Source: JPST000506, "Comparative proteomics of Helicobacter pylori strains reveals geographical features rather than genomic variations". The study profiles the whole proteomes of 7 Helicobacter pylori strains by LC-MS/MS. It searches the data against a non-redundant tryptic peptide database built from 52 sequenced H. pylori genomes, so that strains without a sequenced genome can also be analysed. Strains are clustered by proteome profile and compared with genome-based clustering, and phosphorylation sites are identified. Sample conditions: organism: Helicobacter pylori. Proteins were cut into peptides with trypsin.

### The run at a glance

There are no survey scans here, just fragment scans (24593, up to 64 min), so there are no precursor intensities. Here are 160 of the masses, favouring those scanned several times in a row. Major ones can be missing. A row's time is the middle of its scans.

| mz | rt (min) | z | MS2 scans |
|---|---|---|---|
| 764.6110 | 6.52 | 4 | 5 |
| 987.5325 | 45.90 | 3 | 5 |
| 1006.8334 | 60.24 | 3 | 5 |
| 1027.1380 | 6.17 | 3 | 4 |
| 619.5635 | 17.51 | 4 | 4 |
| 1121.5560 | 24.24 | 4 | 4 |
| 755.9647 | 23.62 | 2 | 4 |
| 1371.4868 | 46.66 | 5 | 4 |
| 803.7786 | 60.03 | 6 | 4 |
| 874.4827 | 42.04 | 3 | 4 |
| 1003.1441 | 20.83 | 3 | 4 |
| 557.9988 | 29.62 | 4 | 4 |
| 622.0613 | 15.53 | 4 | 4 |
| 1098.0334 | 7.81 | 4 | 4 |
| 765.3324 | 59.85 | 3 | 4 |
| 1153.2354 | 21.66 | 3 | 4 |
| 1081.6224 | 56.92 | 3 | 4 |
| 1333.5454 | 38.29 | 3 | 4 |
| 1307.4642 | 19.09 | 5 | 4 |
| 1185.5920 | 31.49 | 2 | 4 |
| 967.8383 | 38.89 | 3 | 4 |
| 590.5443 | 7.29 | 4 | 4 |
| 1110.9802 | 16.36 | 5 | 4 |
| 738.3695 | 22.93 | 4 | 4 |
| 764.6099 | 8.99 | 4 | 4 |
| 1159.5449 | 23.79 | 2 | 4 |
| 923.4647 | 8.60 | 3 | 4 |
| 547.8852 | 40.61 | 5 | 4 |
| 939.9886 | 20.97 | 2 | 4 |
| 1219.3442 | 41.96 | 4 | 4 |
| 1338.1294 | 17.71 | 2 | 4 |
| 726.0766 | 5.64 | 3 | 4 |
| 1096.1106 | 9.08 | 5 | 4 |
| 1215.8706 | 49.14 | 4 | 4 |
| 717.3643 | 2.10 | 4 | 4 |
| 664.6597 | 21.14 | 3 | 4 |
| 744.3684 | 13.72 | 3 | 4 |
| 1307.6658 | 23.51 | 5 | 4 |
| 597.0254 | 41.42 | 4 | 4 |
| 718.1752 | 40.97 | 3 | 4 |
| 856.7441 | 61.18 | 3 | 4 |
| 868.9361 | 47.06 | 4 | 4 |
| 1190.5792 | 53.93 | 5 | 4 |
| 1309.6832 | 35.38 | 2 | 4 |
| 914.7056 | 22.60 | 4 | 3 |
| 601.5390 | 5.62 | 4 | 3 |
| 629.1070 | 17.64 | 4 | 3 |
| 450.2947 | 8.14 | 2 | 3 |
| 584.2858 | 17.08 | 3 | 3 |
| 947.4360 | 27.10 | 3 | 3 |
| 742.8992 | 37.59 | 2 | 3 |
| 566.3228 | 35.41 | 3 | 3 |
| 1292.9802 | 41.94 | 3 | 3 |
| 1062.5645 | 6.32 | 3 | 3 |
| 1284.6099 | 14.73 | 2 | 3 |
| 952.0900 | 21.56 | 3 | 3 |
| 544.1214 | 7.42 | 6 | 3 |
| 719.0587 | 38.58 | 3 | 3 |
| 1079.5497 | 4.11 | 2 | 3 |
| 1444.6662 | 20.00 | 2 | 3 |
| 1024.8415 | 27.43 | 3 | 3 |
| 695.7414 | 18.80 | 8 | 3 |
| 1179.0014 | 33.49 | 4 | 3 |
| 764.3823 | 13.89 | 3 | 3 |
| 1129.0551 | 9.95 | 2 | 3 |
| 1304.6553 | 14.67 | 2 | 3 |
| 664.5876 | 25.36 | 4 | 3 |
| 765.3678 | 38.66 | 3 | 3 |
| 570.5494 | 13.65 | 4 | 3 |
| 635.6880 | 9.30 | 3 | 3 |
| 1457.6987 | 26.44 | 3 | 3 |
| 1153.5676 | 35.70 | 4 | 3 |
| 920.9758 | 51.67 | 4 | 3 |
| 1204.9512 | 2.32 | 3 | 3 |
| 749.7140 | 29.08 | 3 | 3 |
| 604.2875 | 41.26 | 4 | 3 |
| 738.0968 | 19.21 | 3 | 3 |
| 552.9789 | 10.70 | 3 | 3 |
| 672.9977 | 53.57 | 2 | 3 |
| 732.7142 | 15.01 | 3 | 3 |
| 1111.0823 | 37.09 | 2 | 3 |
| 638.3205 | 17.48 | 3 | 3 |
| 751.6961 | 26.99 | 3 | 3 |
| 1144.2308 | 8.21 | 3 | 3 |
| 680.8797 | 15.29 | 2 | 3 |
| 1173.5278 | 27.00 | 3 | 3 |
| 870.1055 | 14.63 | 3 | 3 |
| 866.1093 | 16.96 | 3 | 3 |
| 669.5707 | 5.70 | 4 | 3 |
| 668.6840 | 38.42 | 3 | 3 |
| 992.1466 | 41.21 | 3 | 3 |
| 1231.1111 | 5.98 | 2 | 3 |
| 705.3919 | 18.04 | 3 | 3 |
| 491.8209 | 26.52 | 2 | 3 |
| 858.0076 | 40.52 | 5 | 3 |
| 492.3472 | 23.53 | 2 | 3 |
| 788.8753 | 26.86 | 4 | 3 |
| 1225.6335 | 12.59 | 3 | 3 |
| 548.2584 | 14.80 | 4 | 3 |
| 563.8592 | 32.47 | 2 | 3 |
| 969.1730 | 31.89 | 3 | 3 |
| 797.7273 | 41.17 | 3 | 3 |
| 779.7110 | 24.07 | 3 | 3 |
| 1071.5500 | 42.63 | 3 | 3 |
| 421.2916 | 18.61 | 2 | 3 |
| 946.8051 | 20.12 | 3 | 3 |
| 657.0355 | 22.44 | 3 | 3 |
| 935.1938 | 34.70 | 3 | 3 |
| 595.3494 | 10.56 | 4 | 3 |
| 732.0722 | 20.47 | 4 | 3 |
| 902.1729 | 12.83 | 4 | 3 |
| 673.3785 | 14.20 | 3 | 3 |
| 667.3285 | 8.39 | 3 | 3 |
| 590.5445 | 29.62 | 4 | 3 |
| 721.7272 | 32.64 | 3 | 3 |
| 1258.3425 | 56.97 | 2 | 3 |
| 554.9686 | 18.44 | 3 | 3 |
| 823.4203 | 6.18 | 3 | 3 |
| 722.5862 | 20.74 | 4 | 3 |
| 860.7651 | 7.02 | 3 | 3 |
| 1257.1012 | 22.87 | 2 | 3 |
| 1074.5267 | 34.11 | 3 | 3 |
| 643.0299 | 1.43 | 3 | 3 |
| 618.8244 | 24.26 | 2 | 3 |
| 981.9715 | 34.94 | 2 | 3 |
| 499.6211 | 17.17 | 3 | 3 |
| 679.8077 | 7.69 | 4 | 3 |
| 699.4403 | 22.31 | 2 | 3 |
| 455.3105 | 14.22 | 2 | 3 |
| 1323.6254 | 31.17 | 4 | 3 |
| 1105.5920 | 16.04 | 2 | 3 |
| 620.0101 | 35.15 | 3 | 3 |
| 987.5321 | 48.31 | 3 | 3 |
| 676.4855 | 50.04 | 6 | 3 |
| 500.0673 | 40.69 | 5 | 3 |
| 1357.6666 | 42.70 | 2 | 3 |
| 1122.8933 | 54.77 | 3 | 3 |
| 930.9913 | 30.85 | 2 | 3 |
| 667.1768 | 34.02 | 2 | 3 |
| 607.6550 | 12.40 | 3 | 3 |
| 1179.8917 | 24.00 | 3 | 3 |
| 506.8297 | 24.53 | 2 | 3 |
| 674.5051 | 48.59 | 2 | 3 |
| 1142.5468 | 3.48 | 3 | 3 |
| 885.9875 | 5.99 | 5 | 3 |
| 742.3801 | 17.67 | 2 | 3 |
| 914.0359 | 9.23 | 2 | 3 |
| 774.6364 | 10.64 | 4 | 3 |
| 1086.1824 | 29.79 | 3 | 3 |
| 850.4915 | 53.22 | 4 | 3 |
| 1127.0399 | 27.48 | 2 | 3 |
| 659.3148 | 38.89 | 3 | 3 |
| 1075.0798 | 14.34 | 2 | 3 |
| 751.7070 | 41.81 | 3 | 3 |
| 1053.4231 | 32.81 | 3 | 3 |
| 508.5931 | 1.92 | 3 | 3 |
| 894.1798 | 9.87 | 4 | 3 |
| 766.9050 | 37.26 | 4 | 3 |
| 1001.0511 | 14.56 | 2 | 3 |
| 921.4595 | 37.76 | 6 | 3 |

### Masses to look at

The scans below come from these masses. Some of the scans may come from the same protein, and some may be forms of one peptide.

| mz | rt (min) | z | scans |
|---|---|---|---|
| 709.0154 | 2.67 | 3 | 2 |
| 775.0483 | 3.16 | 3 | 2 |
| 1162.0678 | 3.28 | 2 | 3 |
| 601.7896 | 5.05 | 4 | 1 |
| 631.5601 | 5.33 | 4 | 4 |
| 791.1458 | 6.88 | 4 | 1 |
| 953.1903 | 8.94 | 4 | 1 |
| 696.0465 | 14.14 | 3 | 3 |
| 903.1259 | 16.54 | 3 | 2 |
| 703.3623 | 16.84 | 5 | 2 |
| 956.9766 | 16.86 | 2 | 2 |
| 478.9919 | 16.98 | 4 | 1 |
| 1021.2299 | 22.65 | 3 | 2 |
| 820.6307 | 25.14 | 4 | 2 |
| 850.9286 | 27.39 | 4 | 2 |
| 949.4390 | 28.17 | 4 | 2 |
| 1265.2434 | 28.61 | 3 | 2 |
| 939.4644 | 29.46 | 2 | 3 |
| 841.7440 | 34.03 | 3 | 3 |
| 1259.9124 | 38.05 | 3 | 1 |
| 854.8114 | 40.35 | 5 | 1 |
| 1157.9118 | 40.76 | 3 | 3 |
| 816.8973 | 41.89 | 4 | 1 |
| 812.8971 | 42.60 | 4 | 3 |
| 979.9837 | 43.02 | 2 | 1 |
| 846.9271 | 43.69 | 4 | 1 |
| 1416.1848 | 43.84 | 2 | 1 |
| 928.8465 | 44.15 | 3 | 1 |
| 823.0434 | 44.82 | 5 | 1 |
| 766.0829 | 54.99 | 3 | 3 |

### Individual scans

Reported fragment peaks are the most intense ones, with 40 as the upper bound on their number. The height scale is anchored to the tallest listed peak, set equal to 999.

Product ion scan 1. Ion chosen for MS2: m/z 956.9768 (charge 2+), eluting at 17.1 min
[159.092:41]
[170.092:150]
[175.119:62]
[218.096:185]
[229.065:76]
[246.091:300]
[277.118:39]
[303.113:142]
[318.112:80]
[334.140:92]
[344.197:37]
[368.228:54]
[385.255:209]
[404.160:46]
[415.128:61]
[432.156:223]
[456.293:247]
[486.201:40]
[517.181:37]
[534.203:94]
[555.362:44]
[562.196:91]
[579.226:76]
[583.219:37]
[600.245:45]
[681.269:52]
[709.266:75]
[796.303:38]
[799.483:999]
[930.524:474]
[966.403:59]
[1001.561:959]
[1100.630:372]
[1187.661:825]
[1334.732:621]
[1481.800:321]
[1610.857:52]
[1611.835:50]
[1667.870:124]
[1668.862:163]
Peptide: NMGEFFSVAMPFVAPLR
Estimated confidence: confident
Annotation:
y1+	175.119
a2+	218.096
b2-NH3+	229.065
b2+	246.091
EF internal	277.118
b3+	303.113
MGE internal	318.112
GEF internal	334.140
PFV internal	344.197
y3-NH3+	368.228
y3+	385.255
a4+	404.160
b4-NH3+	415.128
b4+	432.156
y4+	456.293
y5+	555.362
b5-NH3+	562.196
b5+	579.226
b6-NH3+	709.266
b7-NH3+	796.303
y7+	799.483
y8+	930.524
b9-NH3+	966.403
y9+	1001.561
y10+	1100.630
y11+	1187.661
y12+	1334.732
y13+	1481.800
y15+	1667.870
y15+ isotope	1668.862

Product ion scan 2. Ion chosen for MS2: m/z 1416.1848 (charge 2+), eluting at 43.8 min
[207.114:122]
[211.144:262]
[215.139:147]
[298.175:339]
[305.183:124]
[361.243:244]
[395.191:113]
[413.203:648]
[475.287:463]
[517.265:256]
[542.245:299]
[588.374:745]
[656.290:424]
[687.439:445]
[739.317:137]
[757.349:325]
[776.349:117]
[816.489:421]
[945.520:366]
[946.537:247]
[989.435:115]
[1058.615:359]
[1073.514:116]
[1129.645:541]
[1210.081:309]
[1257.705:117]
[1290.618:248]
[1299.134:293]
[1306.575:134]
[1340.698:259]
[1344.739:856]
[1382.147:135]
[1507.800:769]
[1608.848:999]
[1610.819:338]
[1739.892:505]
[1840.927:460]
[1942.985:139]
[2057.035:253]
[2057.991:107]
Peptide: YAPLSDENTTMTYSQALEEVLNTLK
Estimated confidence: confident
Annotation:
a2+	207.114
PL internal	211.144
TL internal	215.139
PLS internal	298.175
y3+	361.243
PLSD internal	413.203
y4+	475.287
PLSDE internal	542.245
y5+	588.374
PLSDEN internal	656.290
y6+	687.439
b7+	776.349
y7+	816.489
y8+	945.520
y9+	1058.615
y10+	1129.645
y11+	1257.705
y23-NH3++	1290.618
y23++	1299.134
b12-H2O+	1306.575
y12+	1344.739
y13+	1507.800
y14+	1608.848
y15+	1739.892
y16+	1840.927

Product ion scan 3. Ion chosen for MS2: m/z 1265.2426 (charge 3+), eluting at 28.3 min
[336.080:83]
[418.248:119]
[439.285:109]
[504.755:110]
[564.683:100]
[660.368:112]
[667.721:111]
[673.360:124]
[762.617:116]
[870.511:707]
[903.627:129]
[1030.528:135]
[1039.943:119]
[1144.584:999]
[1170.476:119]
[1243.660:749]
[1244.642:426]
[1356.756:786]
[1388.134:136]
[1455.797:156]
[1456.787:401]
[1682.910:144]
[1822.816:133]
Peptide: TTDM[Oxidation]NNMC[Carbamidomethyl]MFDGYTHYLNLVLVNC[Carbamidomethyl]PIELSGVR
Estimated confidence: unlikely
Lower-ranked matches: TTDMNNM[Oxidation]C[Carbamidomethyl]MFDGYTHYLNLVLVNC[Carbamidomethyl]PIELSGVR, unlikely; TTDMNNMC[Carbamidomethyl]M[Oxidation]FDGYTHYLNLVLVNC[Carbamidomethyl]PIELSGVR, unlikely
Same sequence; the site is what is uncertain.
Annotation for the leading candidate:
y4+	418.248
y6+	660.368
y8+	870.511
y9+	1030.528
y10+	1144.584
y11+	1243.660
y12+	1356.756
y13+	1455.797
y15+	1682.910

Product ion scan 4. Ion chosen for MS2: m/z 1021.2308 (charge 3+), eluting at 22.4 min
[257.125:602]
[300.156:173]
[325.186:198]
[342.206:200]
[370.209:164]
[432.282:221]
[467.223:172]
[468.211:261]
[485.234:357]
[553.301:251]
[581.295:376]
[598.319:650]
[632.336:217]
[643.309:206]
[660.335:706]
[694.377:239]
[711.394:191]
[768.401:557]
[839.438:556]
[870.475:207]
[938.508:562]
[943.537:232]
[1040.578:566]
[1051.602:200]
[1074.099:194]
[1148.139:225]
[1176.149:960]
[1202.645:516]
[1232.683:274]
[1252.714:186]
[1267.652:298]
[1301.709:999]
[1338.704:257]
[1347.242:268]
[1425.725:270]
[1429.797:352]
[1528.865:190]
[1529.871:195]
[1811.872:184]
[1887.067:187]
Peptide: ANALDLIGFNFPFIVKPSNAGSSLGVSVVK
Estimated confidence: probable
Annotation:
b3+	257.125
ALD internal	300.156
b4+	370.209
y4+	432.282
b5-H2O+	467.223
b5-NH3+	468.211
b5+	485.234
b6-NH3+	581.295
b6+	598.319
b7-NH3+	694.377
b7+	711.394
y19++	943.537
y21++	1074.099
y23++	1176.149
y24++	1232.683
y14+	1301.709
y15+	1429.797
y16+	1528.865
y16+ isotope	1529.871
Likely also present: APYTNLPIAVLVNGGSASASEIVAGALQDHK [z=3] - b6+ 660.335, y7+ 768.401, y8+ 839.438, b8+ 870.475, y9+ 938.508, b10+ 1040.578, y13+ 1338.704, y14+ 1425.725

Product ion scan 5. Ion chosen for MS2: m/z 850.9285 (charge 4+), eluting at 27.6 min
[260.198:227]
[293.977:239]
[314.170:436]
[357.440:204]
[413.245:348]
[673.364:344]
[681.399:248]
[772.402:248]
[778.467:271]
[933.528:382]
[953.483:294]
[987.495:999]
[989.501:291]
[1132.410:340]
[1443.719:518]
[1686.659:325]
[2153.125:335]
Peptide: KQGVLNMDTPLTTAETASVFSEM[Oxidation]LFFEHLK
Estimated confidence: possible
Annotation:
y2+	260.198
b4+	413.245
y5+	673.364
y7+	933.528
b9+	987.495
y11+	1443.719

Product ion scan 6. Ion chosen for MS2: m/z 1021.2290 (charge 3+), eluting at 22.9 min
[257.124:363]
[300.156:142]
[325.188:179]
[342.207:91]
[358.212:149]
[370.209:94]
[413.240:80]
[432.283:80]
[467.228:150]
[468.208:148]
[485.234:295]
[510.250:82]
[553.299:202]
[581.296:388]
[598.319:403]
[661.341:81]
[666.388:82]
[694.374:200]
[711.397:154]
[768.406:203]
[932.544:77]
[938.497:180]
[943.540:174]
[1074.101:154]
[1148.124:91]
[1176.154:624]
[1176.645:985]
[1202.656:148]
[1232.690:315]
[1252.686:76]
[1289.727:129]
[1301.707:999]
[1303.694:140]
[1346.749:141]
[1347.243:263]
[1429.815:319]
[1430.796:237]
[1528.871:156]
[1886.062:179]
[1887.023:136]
Same precursor as scan 4. Recurring here: scan 4's y4+, y14+, y15+, y16+, y19++, y21++, y23++ and y24++.
Peptide: ANALDLIGFNFPFIVKPSNAGSSLGVSVVK
Estimated confidence: probable
Annotation:
b3+	257.124
ALD internal	300.156
PFI internal	358.212
b4+	370.209
ALDL internal	413.240
y4+	432.283
b5-H2O+	467.228
b5-NH3+	468.208
b5+	485.234
b6-NH3+	581.296
b6+	598.319
b7-NH3+	694.374
b7+	711.397
y10+	932.544
y19++	943.540
y21++	1074.101
y23++	1176.154
y24++	1232.690
y14+	1301.707
y26++	1346.749
y26++ isotope	1347.243
y15+	1429.815
y16+	1528.871
y19+	1886.062

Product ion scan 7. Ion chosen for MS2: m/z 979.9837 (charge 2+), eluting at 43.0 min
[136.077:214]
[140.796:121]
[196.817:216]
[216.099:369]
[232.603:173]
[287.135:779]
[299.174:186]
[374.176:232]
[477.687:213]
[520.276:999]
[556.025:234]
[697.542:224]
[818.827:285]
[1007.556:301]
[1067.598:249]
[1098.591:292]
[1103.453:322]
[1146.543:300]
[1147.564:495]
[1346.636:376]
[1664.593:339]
Peptide: SQALNVEAFENFAEYVK
Estimated confidence: probable
Annotation:
imm Y	136.077
b2+	216.099
b3+	287.135
ALN internal	299.174
y4-H2O+	520.276
y9+	1146.543
y11+	1346.636

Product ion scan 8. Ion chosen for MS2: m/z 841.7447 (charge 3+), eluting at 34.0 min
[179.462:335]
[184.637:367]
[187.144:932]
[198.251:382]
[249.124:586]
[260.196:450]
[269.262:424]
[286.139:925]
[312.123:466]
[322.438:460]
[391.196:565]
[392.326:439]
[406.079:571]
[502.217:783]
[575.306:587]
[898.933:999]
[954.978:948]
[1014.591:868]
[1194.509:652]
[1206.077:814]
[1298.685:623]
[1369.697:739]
Peptide: LGDTDLIAEVEHDYTIYGEELK
Estimated confidence: possible
Annotation:
y2+	260.196
b3+	286.139
b5+	502.217
y5+	575.306
y16++	954.978

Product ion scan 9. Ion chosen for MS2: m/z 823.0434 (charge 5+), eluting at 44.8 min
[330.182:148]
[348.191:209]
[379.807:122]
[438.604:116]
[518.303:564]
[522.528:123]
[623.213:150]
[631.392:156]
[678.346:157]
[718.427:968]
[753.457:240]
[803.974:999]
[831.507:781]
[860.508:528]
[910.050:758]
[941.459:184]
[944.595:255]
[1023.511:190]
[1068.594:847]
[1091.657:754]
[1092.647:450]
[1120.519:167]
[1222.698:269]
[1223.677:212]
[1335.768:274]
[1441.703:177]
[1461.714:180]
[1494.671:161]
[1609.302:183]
Peptide: VFTIANFFSSNHDFITGFFVVLTAVLMFLISLGASRK at M+1
Estimated confidence: possible
Lower-ranked matches: VFTIAN[Deamidated]FFSSNHDFITGFFVVLTAVLMFLISLGASRK, unlikely; VFTIANFFSSN[Deamidated]HDFITGFFVVLTAVLMFLISLGASRK, unlikely
Deamidation and a 13C precursor both add about 1 Da.
Annotation for the leading candidate:
b3-H2O+	330.182
b3+	348.191
y5+	518.303
y6+	631.392
y7+	718.427
y14++	753.457
y15++	803.974
y8+	831.507
y16++	860.508
y17++	910.050
b17-NH3++	941.459
y9+	944.595
b18++	1023.511
y10+	1091.657
y11+	1222.698
y12+	1335.768

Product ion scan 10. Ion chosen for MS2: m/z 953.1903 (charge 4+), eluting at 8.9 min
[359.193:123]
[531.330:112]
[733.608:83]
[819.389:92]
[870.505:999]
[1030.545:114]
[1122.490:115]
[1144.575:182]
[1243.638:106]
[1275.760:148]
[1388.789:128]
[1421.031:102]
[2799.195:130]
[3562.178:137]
Peptide: TTDM[Oxidation]NNM[Oxidation]C[Carbamidomethyl]MFDGYTHYLNLVLVNC[Carbamidomethyl]PIELSGVR
Estimated confidence: unlikely
Lower-ranked matches: TTDM[Oxidation]NNMC[Carbamidomethyl]M[Oxidation]FDGYTHYLNLVLVNC[Carbamidomethyl]PIELSGVR, unlikely; TTDMNNM[Oxidation]C[Carbamidomethyl]M[Oxidation]FDGYTHYLNLVLVNC[Carbamidomethyl]PIELSGVR, unlikely
Same sequence; the site is what is uncertain.
Annotation for the leading candidate:
y5+	531.330
y8+	870.505
y9+	1030.545
y10+	1144.575
y11+	1243.638

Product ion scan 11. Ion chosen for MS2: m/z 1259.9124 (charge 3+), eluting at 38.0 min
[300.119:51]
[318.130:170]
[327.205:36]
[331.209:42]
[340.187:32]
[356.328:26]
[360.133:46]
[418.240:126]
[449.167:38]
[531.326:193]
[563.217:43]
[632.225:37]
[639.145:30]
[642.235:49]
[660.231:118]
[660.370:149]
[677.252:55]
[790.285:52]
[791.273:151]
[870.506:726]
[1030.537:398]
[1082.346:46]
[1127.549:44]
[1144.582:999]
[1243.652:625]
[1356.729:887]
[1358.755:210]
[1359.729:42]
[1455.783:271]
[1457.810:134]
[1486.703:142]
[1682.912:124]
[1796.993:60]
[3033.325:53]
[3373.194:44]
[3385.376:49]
Peptide: TTDMNNMC[Carbamidomethyl]MFDGYTHYLNLVLVNC[Carbamidomethyl]PIELSGVR
Estimated confidence: probable
Annotation:
b3-H2O+	300.119
b3+	318.130
NLV internal	327.205
y3+	331.209
PIE internal	340.187
MNN internal	360.133
y4+	418.240
b4+	449.167
y5+	531.326
b5+	563.217
b6-NH3+	660.231
y6+	660.370
b6+	677.252
b7-H2O+	790.285
b7-NH3+	791.273
y8+	870.506
y9+	1030.537
b9-NH3+	1082.346
y10-NH3+	1127.549
y10+	1144.582
y11+	1243.652
y12+	1356.729
y13+	1455.783
y15+	1682.912

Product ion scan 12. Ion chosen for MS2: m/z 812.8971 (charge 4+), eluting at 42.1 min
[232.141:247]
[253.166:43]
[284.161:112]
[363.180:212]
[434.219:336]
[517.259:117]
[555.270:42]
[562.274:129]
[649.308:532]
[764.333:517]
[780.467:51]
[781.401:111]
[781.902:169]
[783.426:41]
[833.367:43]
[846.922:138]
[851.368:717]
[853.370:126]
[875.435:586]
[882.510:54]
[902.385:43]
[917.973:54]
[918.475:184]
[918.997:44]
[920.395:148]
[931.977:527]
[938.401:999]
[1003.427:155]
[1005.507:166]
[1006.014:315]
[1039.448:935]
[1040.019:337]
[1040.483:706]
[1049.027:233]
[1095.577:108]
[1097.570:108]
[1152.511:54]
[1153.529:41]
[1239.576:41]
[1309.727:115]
Peptide: IRPQTIAAEDTLHDMGIFSITSSDSQAMGR
Estimated confidence: confident
Annotation:
y2+	232.141
b2-NH3+	253.166
y3+	363.180
y4+	434.219
y5+	562.274
y6+	649.308
y7+	764.333
b7+	780.467
b14++	781.401
b14++ isotope	781.902
y8-H2O+	833.367
b15++	846.922
y8+	851.368
b16++	875.435
y9-H2O+	920.395
b17++	931.977
y9+	938.401
b18++	1005.507
b18++ isotope	1006.014
y10+	1039.448
b19-H2O++	1040.019
b19++	1049.027
b10+	1095.577
y12+	1239.576
b12+	1309.727

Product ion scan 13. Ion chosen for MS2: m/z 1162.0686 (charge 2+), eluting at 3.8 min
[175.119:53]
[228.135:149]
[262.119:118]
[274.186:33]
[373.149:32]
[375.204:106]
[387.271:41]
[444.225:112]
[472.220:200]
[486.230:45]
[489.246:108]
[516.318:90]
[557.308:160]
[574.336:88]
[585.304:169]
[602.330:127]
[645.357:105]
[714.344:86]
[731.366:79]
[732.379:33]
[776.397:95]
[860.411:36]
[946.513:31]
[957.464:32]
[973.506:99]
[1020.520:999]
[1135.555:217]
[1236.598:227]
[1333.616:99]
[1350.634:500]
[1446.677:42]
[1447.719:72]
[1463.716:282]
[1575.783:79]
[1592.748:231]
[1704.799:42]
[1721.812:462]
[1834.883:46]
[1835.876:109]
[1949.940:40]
Peptide: AGVFNIEELNTDPFMEELVR
Estimated confidence: confident
Annotation:
y1+	175.119
b3+	228.135
FN internal	262.119
y2+	274.186
b4+	375.204
y3+	387.271
b5-NH3+	472.220
b5+	489.246
y4+	516.318
a6+	574.336
b6-NH3+	585.304
b6+	602.330
y5+	645.357
b7-NH3+	714.344
b7+	731.366
y6+	776.397
b8+	860.411
b9+	973.506
y8+	1020.520
y9+	1135.555
y10+	1236.598
y11-NH3+	1333.616
y11+	1350.634
y12-NH3+	1446.677
y12+	1463.716
y13+	1592.748
y14-NH3+	1704.799
y14+	1721.812
y15+	1834.883

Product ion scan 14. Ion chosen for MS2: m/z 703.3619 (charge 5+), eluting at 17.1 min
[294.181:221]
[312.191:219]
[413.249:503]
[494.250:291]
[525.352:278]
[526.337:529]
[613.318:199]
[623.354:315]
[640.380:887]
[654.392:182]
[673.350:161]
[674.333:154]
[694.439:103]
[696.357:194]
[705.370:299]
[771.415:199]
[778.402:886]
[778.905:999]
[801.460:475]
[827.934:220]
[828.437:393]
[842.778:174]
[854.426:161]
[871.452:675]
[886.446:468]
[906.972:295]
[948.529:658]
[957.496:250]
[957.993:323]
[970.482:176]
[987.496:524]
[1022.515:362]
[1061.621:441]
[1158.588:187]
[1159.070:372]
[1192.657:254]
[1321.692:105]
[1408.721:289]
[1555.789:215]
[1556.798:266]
Peptide: KQGVLNMDTPLTTAETASVFSEMLFFEHLKK
Estimated confidence: confident
Annotation:
TPL-H2O internal	294.181
TPL internal	312.191
b4+	413.249
b9++	494.250
y4+	525.352
b5+	526.337
PLTTAE internal	613.318
b6-NH3+	623.354
b6+	640.380
y5+	654.392
y11-NH3++	696.357
y18+++	705.370
b7+	771.415
y12++	778.402
y12++ isotope	778.905
y6+	801.460
y13++	827.934
y13++ isotope	828.437
y22+++	842.778
y14++	871.452
b8+	886.446
y15++	906.972
y7+	948.529
y16++	957.496
y16++ isotope	957.993
b9-NH3+	970.482
b9+	987.496
y8+	1061.621
y20++	1158.588
y9+	1192.657
y10+	1321.692
y11+	1408.721
y12+	1555.789
y12+ isotope	1556.798

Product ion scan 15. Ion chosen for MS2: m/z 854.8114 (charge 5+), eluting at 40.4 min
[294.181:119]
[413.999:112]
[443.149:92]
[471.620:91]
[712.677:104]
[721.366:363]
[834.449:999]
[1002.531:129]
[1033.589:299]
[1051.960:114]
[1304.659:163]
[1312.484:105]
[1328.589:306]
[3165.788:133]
Peptide: VAGEHNILPASTNPTIPFTVNTEAEHMDMLMVC[Carbamidomethyl]HHLDK
Estimated confidence: possible
Annotation:
b7+	721.366
b8+	834.449
b10+	1002.531
b13+	1304.659

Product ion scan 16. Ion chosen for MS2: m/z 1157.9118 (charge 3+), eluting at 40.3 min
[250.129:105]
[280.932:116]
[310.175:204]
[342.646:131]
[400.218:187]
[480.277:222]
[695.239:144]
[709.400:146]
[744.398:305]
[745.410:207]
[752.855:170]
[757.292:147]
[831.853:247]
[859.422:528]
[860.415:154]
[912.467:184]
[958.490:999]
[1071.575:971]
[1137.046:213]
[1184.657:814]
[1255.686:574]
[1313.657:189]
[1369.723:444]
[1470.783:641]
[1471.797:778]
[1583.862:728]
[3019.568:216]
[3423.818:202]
Peptide: EGM[Oxidation]SQSNNPSKEELDLIITNALIVDYTGIYK
Estimated confidence: probable
Annotation:
y2+	310.175
ITNA internal	400.218
y4+	480.277
y6+	744.398
b15++	831.853
y7+	859.422
y8+	958.490
y9+	1071.575
y10+	1184.657
y11+	1255.686
y12+	1369.723
y13+	1470.783
y13+ isotope	1471.797
y14+	1583.862

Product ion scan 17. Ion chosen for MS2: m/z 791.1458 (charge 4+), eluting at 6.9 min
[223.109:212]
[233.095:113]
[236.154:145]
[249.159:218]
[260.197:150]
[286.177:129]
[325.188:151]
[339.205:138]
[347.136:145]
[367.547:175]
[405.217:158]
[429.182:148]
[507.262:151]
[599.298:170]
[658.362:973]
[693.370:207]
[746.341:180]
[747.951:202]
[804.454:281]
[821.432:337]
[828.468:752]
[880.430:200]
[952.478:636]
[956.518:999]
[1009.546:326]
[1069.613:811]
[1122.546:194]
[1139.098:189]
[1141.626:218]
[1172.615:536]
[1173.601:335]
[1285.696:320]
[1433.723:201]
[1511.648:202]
Peptide: LYQPLNAYSYNSDSLFLYDFSRPFIK
Estimated confidence: possible
Annotation:
a2+	249.159
y2+	260.197
b3+	405.217
y8+	1009.546
y9+	1172.615
y10+	1285.696

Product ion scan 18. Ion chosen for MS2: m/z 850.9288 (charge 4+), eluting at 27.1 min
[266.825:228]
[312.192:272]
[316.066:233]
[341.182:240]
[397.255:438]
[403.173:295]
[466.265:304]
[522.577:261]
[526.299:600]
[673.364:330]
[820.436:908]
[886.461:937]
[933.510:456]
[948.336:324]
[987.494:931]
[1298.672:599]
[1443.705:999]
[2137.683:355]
Compared with scan 14, the neutral mass is about 112.09 Da lighter. Shared peaks include scan 14's b8+ and b9+. Shifted by that mass: scan 14's y12+ to 1443.705 (y11+ here).
Peptide: KQGVLNMDTPLTTAETASVFSEM[Oxidation]LFFEHLK
Estimated confidence: probable
Annotation:
TPL internal	312.192
y3+	397.255
y4+	526.299
y5+	673.364
y6+	820.436
b8+	886.461
y7+	933.510
b9+	987.494
b12+	1298.672
y11+	1443.705

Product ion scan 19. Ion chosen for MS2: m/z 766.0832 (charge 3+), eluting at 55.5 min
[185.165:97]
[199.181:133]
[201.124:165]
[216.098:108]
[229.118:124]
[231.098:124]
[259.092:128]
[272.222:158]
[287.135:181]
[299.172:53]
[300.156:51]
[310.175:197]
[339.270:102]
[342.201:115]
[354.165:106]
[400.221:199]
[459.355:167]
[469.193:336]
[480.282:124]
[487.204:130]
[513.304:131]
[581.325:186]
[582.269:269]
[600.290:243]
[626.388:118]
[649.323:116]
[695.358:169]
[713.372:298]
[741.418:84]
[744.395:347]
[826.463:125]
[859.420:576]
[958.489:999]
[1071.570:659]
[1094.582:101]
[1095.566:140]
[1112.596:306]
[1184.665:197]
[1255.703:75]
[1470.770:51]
Compared with scan 16, this peptide measures about 1175.49 Da lighter. Recurring here: that scan's y4+, y6+, y7+, y8+, y9+, y10+, y11+ and y13+.
Peptide: EELDLIITNALIVDYTGIYK
Estimated confidence: confident
Annotation:
LD-CO internal	201.124
TN internal	216.098
LD internal	229.118
a2+	231.098
b2+	259.092
TNA internal	287.135
NAL internal	299.172
y2+	310.175
LDL internal	342.201
b3-H2O+	354.165
ITNA internal	400.221
b4-H2O+	469.193
y4+	480.282
b4+	487.204
y5+	581.325
b5-H2O+	582.269
b5+	600.290
b6-H2O+	695.358
b6+	713.372
y6+	744.395
b7+	826.463
y7+	859.420
y8+	958.489
y9+	1071.570
b10-H2O+	1094.582
b10-NH3+	1095.566
b10+	1112.596
y10+	1184.665
y11+	1255.703
y13+	1470.770

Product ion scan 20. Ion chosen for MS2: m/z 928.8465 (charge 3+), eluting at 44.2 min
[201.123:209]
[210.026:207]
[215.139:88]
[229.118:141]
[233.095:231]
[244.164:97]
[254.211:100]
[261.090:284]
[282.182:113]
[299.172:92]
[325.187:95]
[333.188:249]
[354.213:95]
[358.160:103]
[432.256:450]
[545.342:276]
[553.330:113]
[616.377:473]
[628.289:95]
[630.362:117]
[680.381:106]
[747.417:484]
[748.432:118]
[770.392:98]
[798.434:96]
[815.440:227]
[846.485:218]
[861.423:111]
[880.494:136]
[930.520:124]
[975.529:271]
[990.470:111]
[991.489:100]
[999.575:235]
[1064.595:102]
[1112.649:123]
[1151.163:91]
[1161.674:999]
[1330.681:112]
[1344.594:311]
Peptide: AINIDQNIASLIDEIPALSIAMLFAK
Estimated confidence: possible
Annotation:
y2-NH3+	201.123
IPA internal	282.182
b3+	299.172
IDE internal	358.160
y6+	680.381
y8+	880.494
y19-H2O++	999.575
y11+	1161.674

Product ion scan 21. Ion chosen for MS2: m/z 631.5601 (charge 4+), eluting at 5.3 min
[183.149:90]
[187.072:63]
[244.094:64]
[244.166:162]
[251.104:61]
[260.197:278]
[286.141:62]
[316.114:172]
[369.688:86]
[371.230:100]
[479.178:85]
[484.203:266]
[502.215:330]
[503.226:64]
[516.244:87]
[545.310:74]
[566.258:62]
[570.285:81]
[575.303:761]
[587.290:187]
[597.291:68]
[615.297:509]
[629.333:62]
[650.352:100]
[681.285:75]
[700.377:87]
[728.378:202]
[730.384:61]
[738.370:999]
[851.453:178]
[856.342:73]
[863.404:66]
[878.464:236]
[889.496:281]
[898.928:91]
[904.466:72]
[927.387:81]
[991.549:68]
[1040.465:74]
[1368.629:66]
Peptide: LGDTDLIAEVEHDYTIYGEELK
Estimated confidence: probable
Annotation:
GE internal	187.072
y2+	260.197
b3+	286.141
GEE internal	316.114
y6++	369.688
y3-H2O+	371.230
YGEE internal	479.178
b5-H2O+	484.203
b5+	502.215
y5+	575.303
b6-H2O+	597.291
b6+	615.297
b7+	728.378
y6+	738.370
y7+	851.453

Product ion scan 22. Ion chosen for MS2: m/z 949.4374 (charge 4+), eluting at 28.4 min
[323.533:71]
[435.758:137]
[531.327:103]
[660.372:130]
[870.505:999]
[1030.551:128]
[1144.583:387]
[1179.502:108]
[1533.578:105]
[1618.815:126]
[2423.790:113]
Peptide: TTDMMNMC[Carbamidomethyl]MFDGYTHYLNLVLVNC[Carbamidomethyl]PIELSGVR
Estimated confidence: possible
Annotation:
y8++	435.758
y5+	531.327
y6+	660.372
y8+	870.505
y10+	1144.583

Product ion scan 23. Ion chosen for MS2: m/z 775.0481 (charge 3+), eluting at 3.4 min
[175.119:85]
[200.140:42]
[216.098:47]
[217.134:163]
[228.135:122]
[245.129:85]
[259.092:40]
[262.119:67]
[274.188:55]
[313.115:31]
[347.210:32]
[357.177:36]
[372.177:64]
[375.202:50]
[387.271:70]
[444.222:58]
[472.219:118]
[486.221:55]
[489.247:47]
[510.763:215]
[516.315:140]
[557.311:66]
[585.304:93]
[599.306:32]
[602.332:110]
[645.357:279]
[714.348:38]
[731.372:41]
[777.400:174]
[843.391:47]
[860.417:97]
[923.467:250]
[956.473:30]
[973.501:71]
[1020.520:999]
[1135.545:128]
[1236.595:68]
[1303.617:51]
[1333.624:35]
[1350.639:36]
The same neutral mass as scan 13, in a different charge state and at about the same time. The peaks in common include that scan's y2+, y3+, y4+, y5+, y8+, y9+, y10+ and y11+.
Peptide: AGVFNIEELNTDPFMEELVR
Estimated confidence: confident
Annotation:
y1+	175.119
a3+	200.140
NT internal	216.098
PF-CO internal	217.134
b3+	228.135
PF internal	245.129
EE internal	259.092
FN internal	262.119
y2+	274.188
a4+	347.210
NIE internal	357.177
IEE internal	372.177
b4+	375.202
y3+	387.271
b5-NH3+	472.219
NIEE internal	486.221
b5+	489.247
y8++	510.763
y4+	516.315
b6-NH3+	585.304
b6+	602.332
y5+	645.357
b7-NH3+	714.348
b7+	731.372
b8-NH3+	843.391
b8+	860.417
y7+	923.467
b9-NH3+	956.473
b9+	973.501
y8+	1020.520
y9+	1135.545
y10+	1236.595
b12+	1303.617
y11+	1350.639

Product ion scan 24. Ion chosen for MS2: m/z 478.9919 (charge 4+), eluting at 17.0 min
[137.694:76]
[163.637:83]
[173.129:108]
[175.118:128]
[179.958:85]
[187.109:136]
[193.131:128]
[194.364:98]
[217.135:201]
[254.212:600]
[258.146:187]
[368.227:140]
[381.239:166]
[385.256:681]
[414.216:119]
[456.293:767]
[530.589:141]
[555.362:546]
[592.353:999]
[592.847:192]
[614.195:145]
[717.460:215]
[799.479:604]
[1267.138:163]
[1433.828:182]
The same neutral mass as scan 1, at another charge and at about the same time. Shared peaks include that scan's y1+, y3+, y4+, y5+ and y7+.
Peptide: NMGEFFSVAMPFVAPLR
Estimated confidence: probable
Annotation:
y1+	175.118
SV internal	187.109
y3++	193.131
SVA internal	258.146
y3-NH3+	368.227
y3+	385.256
y4+	456.293
y5+	555.362
y7+	799.479

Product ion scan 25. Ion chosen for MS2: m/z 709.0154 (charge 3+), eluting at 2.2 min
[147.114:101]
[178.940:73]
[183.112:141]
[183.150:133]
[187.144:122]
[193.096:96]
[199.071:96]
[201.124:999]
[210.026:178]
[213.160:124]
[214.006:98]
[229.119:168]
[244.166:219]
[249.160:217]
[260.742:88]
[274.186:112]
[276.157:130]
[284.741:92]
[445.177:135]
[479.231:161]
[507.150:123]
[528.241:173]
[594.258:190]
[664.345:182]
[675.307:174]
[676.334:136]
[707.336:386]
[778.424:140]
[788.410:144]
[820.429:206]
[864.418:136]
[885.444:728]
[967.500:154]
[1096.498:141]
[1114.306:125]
Peptide: YIGYVGAGTFEFLLDSNMK
Estimated confidence: probable
Annotation:
y1+	147.114
a2+	249.160
y4+	479.231
y5+	594.258
y6+	707.336
y7+	820.429
y8+	967.500

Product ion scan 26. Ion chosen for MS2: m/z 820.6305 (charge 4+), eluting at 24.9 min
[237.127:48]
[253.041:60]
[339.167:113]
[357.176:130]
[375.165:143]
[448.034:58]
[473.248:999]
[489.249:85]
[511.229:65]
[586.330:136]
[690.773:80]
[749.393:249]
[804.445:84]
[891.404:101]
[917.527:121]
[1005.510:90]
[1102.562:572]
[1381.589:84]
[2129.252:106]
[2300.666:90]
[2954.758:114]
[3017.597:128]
Peptide: GLGWEYMGEWNGLFPNYYPANAYLPGGSR
Estimated confidence: unlikely
Lower-ranked matches: GIGWEYMGEWNGLFPNYYPANAYLPGGSR, unlikely
These differ only by I and L, which have the same mass.
Annotation for the leading candidate:
y5++	237.127
PNY internal	375.165
y5+	473.248
y6+	586.330
y7+	749.393
y10+	1005.510
y11+	1102.562

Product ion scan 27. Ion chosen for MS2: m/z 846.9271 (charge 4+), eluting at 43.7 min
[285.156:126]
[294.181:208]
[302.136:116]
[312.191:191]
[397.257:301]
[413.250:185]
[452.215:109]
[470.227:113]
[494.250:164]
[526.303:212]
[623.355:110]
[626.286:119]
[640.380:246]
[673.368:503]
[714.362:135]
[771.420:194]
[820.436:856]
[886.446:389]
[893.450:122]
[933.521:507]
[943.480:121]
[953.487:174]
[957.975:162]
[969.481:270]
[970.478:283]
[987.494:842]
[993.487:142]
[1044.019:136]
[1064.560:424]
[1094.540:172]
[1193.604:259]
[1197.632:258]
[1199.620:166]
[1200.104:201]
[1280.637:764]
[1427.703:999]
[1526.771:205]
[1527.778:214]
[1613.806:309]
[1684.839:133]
Relative to scan 18, the neutral mass is about 16.01 Da lighter. Recurring here: that scan's b8+, b9+, y3+, y4+, y5+, y6+ and y7+. Shifted by that mass: that scan's y11+ to 1427.703.
Peptide: KQGVLNMDTPLTTAETASVFSEMLFFEHLK
Estimated confidence: confident
Annotation:
QGV internal	285.156
TPL-H2O internal	294.181
TAE internal	302.136
TPL internal	312.191
y3+	397.257
b4+	413.250
b9++	494.250
y4+	526.303
b6-NH3+	623.355
b6+	640.380
y5+	673.368
y11++	714.362
b7+	771.420
y6+	820.436
b8+	886.446
y15++	893.450
y7+	933.521
y16++	957.975
b9-H2O+	969.481
b9-H2O+ isotope	970.478
b9+	987.494
y17++	993.487
y18++	1044.019
y8+	1064.560
y19++	1094.540
y9+	1193.604
b11+	1197.632
y10+	1280.637
y11+	1427.703
y12+	1526.771
y12+ isotope	1527.778
y13+	1613.806
y14+	1684.839

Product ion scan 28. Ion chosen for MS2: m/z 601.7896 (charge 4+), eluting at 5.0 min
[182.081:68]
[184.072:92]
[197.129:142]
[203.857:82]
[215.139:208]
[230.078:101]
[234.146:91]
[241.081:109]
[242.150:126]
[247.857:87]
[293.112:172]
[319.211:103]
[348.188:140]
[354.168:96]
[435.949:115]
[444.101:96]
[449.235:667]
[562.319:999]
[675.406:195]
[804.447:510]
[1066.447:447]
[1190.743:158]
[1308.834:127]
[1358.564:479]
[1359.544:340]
Peptide: NDDNIDHEIYELQEILTNSK at M+1
Estimated confidence: probable
Annotation:
LT-H2O internal	197.129
LT internal	215.139
b2+	230.078
y2+	234.146
LQ internal	242.150
YE internal	293.112
y3+	348.188
y4+	449.235
y5+	562.319
y6+	675.406
y7+	804.447
b9+	1066.447
b11+	1358.564

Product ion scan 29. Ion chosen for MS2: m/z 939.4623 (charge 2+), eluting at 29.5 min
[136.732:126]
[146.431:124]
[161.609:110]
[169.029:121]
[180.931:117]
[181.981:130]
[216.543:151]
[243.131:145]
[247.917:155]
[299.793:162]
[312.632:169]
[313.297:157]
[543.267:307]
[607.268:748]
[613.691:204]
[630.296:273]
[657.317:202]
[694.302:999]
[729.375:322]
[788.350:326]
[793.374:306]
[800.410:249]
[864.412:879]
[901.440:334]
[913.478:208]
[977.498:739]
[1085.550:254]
Peptide: DDLAEIMLLAVSPGM[Oxidation]MR
Estimated confidence: possible
Lower-ranked matches: DDLAEIMLLAVSPGMM[Oxidation]R, possible
Same sequence; the site is what is uncertain.
Annotation for the leading candidate:
y5+	607.268
b6+	657.317
y6+	694.302
y7-CH4SO+	729.375
b7+	788.350
y7+	793.374
y8-CH4SO+	800.410
y8+	864.412
b8+	901.440
y9+	977.498
b10+	1085.550

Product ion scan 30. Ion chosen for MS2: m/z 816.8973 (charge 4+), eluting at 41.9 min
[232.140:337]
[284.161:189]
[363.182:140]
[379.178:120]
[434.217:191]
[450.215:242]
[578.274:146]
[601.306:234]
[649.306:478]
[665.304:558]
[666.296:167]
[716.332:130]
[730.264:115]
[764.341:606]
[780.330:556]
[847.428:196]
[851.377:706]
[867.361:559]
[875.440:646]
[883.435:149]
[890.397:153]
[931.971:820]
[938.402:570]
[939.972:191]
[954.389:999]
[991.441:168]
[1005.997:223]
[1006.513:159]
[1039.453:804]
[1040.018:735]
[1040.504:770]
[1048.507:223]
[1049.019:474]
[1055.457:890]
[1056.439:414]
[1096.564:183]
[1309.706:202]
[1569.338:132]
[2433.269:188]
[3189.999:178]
Against scan 12, the neutral mass is about 16.00 Da heavier. The peaks in common include that scan's b12+, b16++, b17++, b19++ and y2+. Moved by the same mass: that scan's y3+ to 379.178, y4+ to 450.215, y5+ to 578.274, y6+ to 665.304, y7+ to 780.330.
Peptide: IRPQTIAAEDTLHDMGIFSITSSDSQAM[Oxidation]GR
Estimated confidence: probable
Annotation:
y2+	232.140
y3+	379.178
y4+	450.215
y5+	578.274
y6-CH4SO+	601.306
y6+	665.304
y7-CH4SO+	716.332
y7+	780.330
y8+	867.361
b16++	875.440
y25+++	890.397
b17++	931.971
y9+	954.389
y10-CH4SO+	991.441
b19-H2O++	1040.018
b19-NH3++	1040.504
b19++	1049.019
y10+	1055.457
b20-H2O++	1096.564
b12+	1309.706

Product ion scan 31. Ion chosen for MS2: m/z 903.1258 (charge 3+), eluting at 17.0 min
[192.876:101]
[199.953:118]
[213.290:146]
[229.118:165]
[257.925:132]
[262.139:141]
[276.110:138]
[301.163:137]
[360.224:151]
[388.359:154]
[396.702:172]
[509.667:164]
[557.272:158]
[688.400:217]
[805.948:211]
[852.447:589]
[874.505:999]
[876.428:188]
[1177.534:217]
Peptide: SDMGSVQMELVTTINNISVTQVNVK
Estimated confidence: possible
Annotation:
y3+	360.224
y6+	688.400
y8+	874.505
b11+	1177.534

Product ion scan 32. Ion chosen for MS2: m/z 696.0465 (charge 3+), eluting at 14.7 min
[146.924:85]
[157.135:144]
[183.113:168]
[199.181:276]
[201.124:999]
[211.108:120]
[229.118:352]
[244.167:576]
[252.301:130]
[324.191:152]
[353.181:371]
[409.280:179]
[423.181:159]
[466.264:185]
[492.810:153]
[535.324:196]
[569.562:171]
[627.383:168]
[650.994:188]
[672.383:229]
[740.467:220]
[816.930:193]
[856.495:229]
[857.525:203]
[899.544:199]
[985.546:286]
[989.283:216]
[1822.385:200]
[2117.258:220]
Peptide: EVLIVDGFDLELAHQLFK
Estimated confidence: probable
Annotation:
a2+	201.124
b2-H2O+	211.108
b2+	229.118
b3-H2O+	324.191
y4+	535.324
y5+	672.383
y8+	985.546

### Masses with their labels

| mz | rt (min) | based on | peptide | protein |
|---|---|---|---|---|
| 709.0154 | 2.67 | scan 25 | YIGYVGAGTFEFLLDSNMK | Biotin carboxylase (A0A3N5DD14) |
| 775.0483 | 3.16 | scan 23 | AGVFNIEELNTDPFMEELVR | Saccharopine dehydrogenase family protein (A0AAE7PD45) |
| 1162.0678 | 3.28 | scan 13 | AGVFNIEELNTDPFMEELVR | Saccharopine dehydrogenase family protein (A0AAE7PD45) |
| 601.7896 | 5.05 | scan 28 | NDDNIDHEIYELQEILTNSK at M+1 | Uncharacterized protein (A0A1Q9JBX2) |
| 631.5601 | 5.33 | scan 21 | LGDTDLIAEVEHDYTIYGEELK | ureB |
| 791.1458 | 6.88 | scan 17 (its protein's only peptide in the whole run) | LYQPLNAYSYNSDSLFLYDFSRPFIK (uncertain) | tRNA1(Val) (Adenine(37)-N6)-methyltransferase (A0AAW9KTC4), if the peptide is right (rests on one peptide) |
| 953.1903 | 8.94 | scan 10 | TTDM[Oxidation]NNM[Oxidation]C[Carbamidomethyl]MFDGYTHYLNLVLVNC[Carbamidomethyl]PIELSGVR (only a guess) | a variant or close relative of ureH, if the peptide is right |
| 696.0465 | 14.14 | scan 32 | EVLIVDGFDLELAHQLFK | speE |
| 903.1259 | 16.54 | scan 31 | SDMGSVQMELVTTINNISVTQVNVK (uncertain) | flaB, if the peptide is right |
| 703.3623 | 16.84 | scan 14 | KQGVLNMDTPLTTAETASVFSEMLFFEHLKK | M3 family oligoendopeptidase (A0A7K1NZH6) |
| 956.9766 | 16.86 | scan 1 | NMGEFFSVAMPFVAPLR | speE |
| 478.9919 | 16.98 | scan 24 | NMGEFFSVAMPFVAPLR | speE |
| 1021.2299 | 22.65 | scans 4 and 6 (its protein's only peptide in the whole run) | ANALDLIGFNFPFIVKPSNAGSSLGVSVVK | ddl (rests on one peptide) |
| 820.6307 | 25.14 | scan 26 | GLGWEYMGEWNGLFPNYYPANAYLPGGSR (only a guess) | hofC, if the peptide is right |
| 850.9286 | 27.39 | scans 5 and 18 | KQGVLNMDTPLTTAETASVFSEM[Oxidation]LFFEHLK | M3 family oligoendopeptidase (A0A7K1NZH6) |
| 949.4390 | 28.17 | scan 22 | TTDMMNMC[Carbamidomethyl]MFDGYTHYLNLVLVNC[Carbamidomethyl]PIELSGVR (uncertain) | a variant or close relative of ureH, if the peptide is right |
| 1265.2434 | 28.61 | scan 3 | TTDM[Oxidation]NNMC[Carbamidomethyl]MFDGYTHYLNLVLVNC[Carbamidomethyl]PIELSGVR (site uncertain) | a variant or close relative of ureH |
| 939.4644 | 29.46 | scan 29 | DDLAEIMLLAVSPGM[Oxidation]MR (site uncertain) | ureH |
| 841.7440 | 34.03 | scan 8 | LGDTDLIAEVEHDYTIYGEELK (uncertain) | ureB, if the peptide is right |
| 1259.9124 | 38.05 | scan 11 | TTDMNNMC[Carbamidomethyl]MFDGYTHYLNLVLVNC[Carbamidomethyl]PIELSGVR | a variant or close relative of ureH |
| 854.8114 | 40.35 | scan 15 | VAGEHNILPASTNPTIPFTVNTEAEHMDMLMVC[Carbamidomethyl]HHLDK (uncertain) | ureB, if the peptide is right |
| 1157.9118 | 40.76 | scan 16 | EGM[Oxidation]SQSNNPSKEELDLIITNALIVDYTGIYK | ureB |
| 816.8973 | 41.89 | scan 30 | IRPQTIAAEDTLHDMGIFSITSSDSQAM[Oxidation]GR | ureB |
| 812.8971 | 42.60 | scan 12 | IRPQTIAAEDTLHDMGIFSITSSDSQAMGR | ureB |
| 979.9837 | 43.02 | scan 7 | SQALNVEAFENFAEYVK | HP_1037 |
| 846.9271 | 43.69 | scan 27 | KQGVLNMDTPLTTAETASVFSEMLFFEHLK | M3 family oligoendopeptidase (A0A7K1NZH6) |
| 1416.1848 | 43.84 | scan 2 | YAPLSDENTTMTYSQALEEVLNTLK | a variant or close relative of M3 family oligoendopeptidase (A0A7K1NZH6) |
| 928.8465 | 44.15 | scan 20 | AINIDQNIASLIDEIPALSIAMLFAK (uncertain) | aroA, if the peptide is right |
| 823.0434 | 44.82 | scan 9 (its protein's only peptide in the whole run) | VFTIANFFSSNHDFITGFFVVLTAVLMFLISLGASRK at M+1 (uncertain) | atpB (rests on one peptide) |
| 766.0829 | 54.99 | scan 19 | EELDLIITNALIVDYTGIYK | ureB |

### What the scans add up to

- Scans 1, 24 and 32: 2 peptides of Polyamine aminopropyltransferase (speE, A0AAE7P6F9). These scans cover residues 75-92 and 187-203 of its 262 residues.
- Scans 2, 14, 18 and 27: 3 peptides of M3 family oligoendopeptidase (F7218_01730, A0A7K1NZH6) or of its close relatives. Scan 5 may belong here too.
- Scans 3, 11 and 29: 2 peptides of Urease accessory protein UreH (ureH, Q09067) or of its close relatives. Scans 10 and 22 may belong here too.
- Scans 12, 16, 19, 21 and 30: 4 peptides of Urease subunit beta (ureB, P69996). These scans cover residues 23-44, 53-83 and 339-368 of its 569 residues. Scans 8 and 15 may belong here too.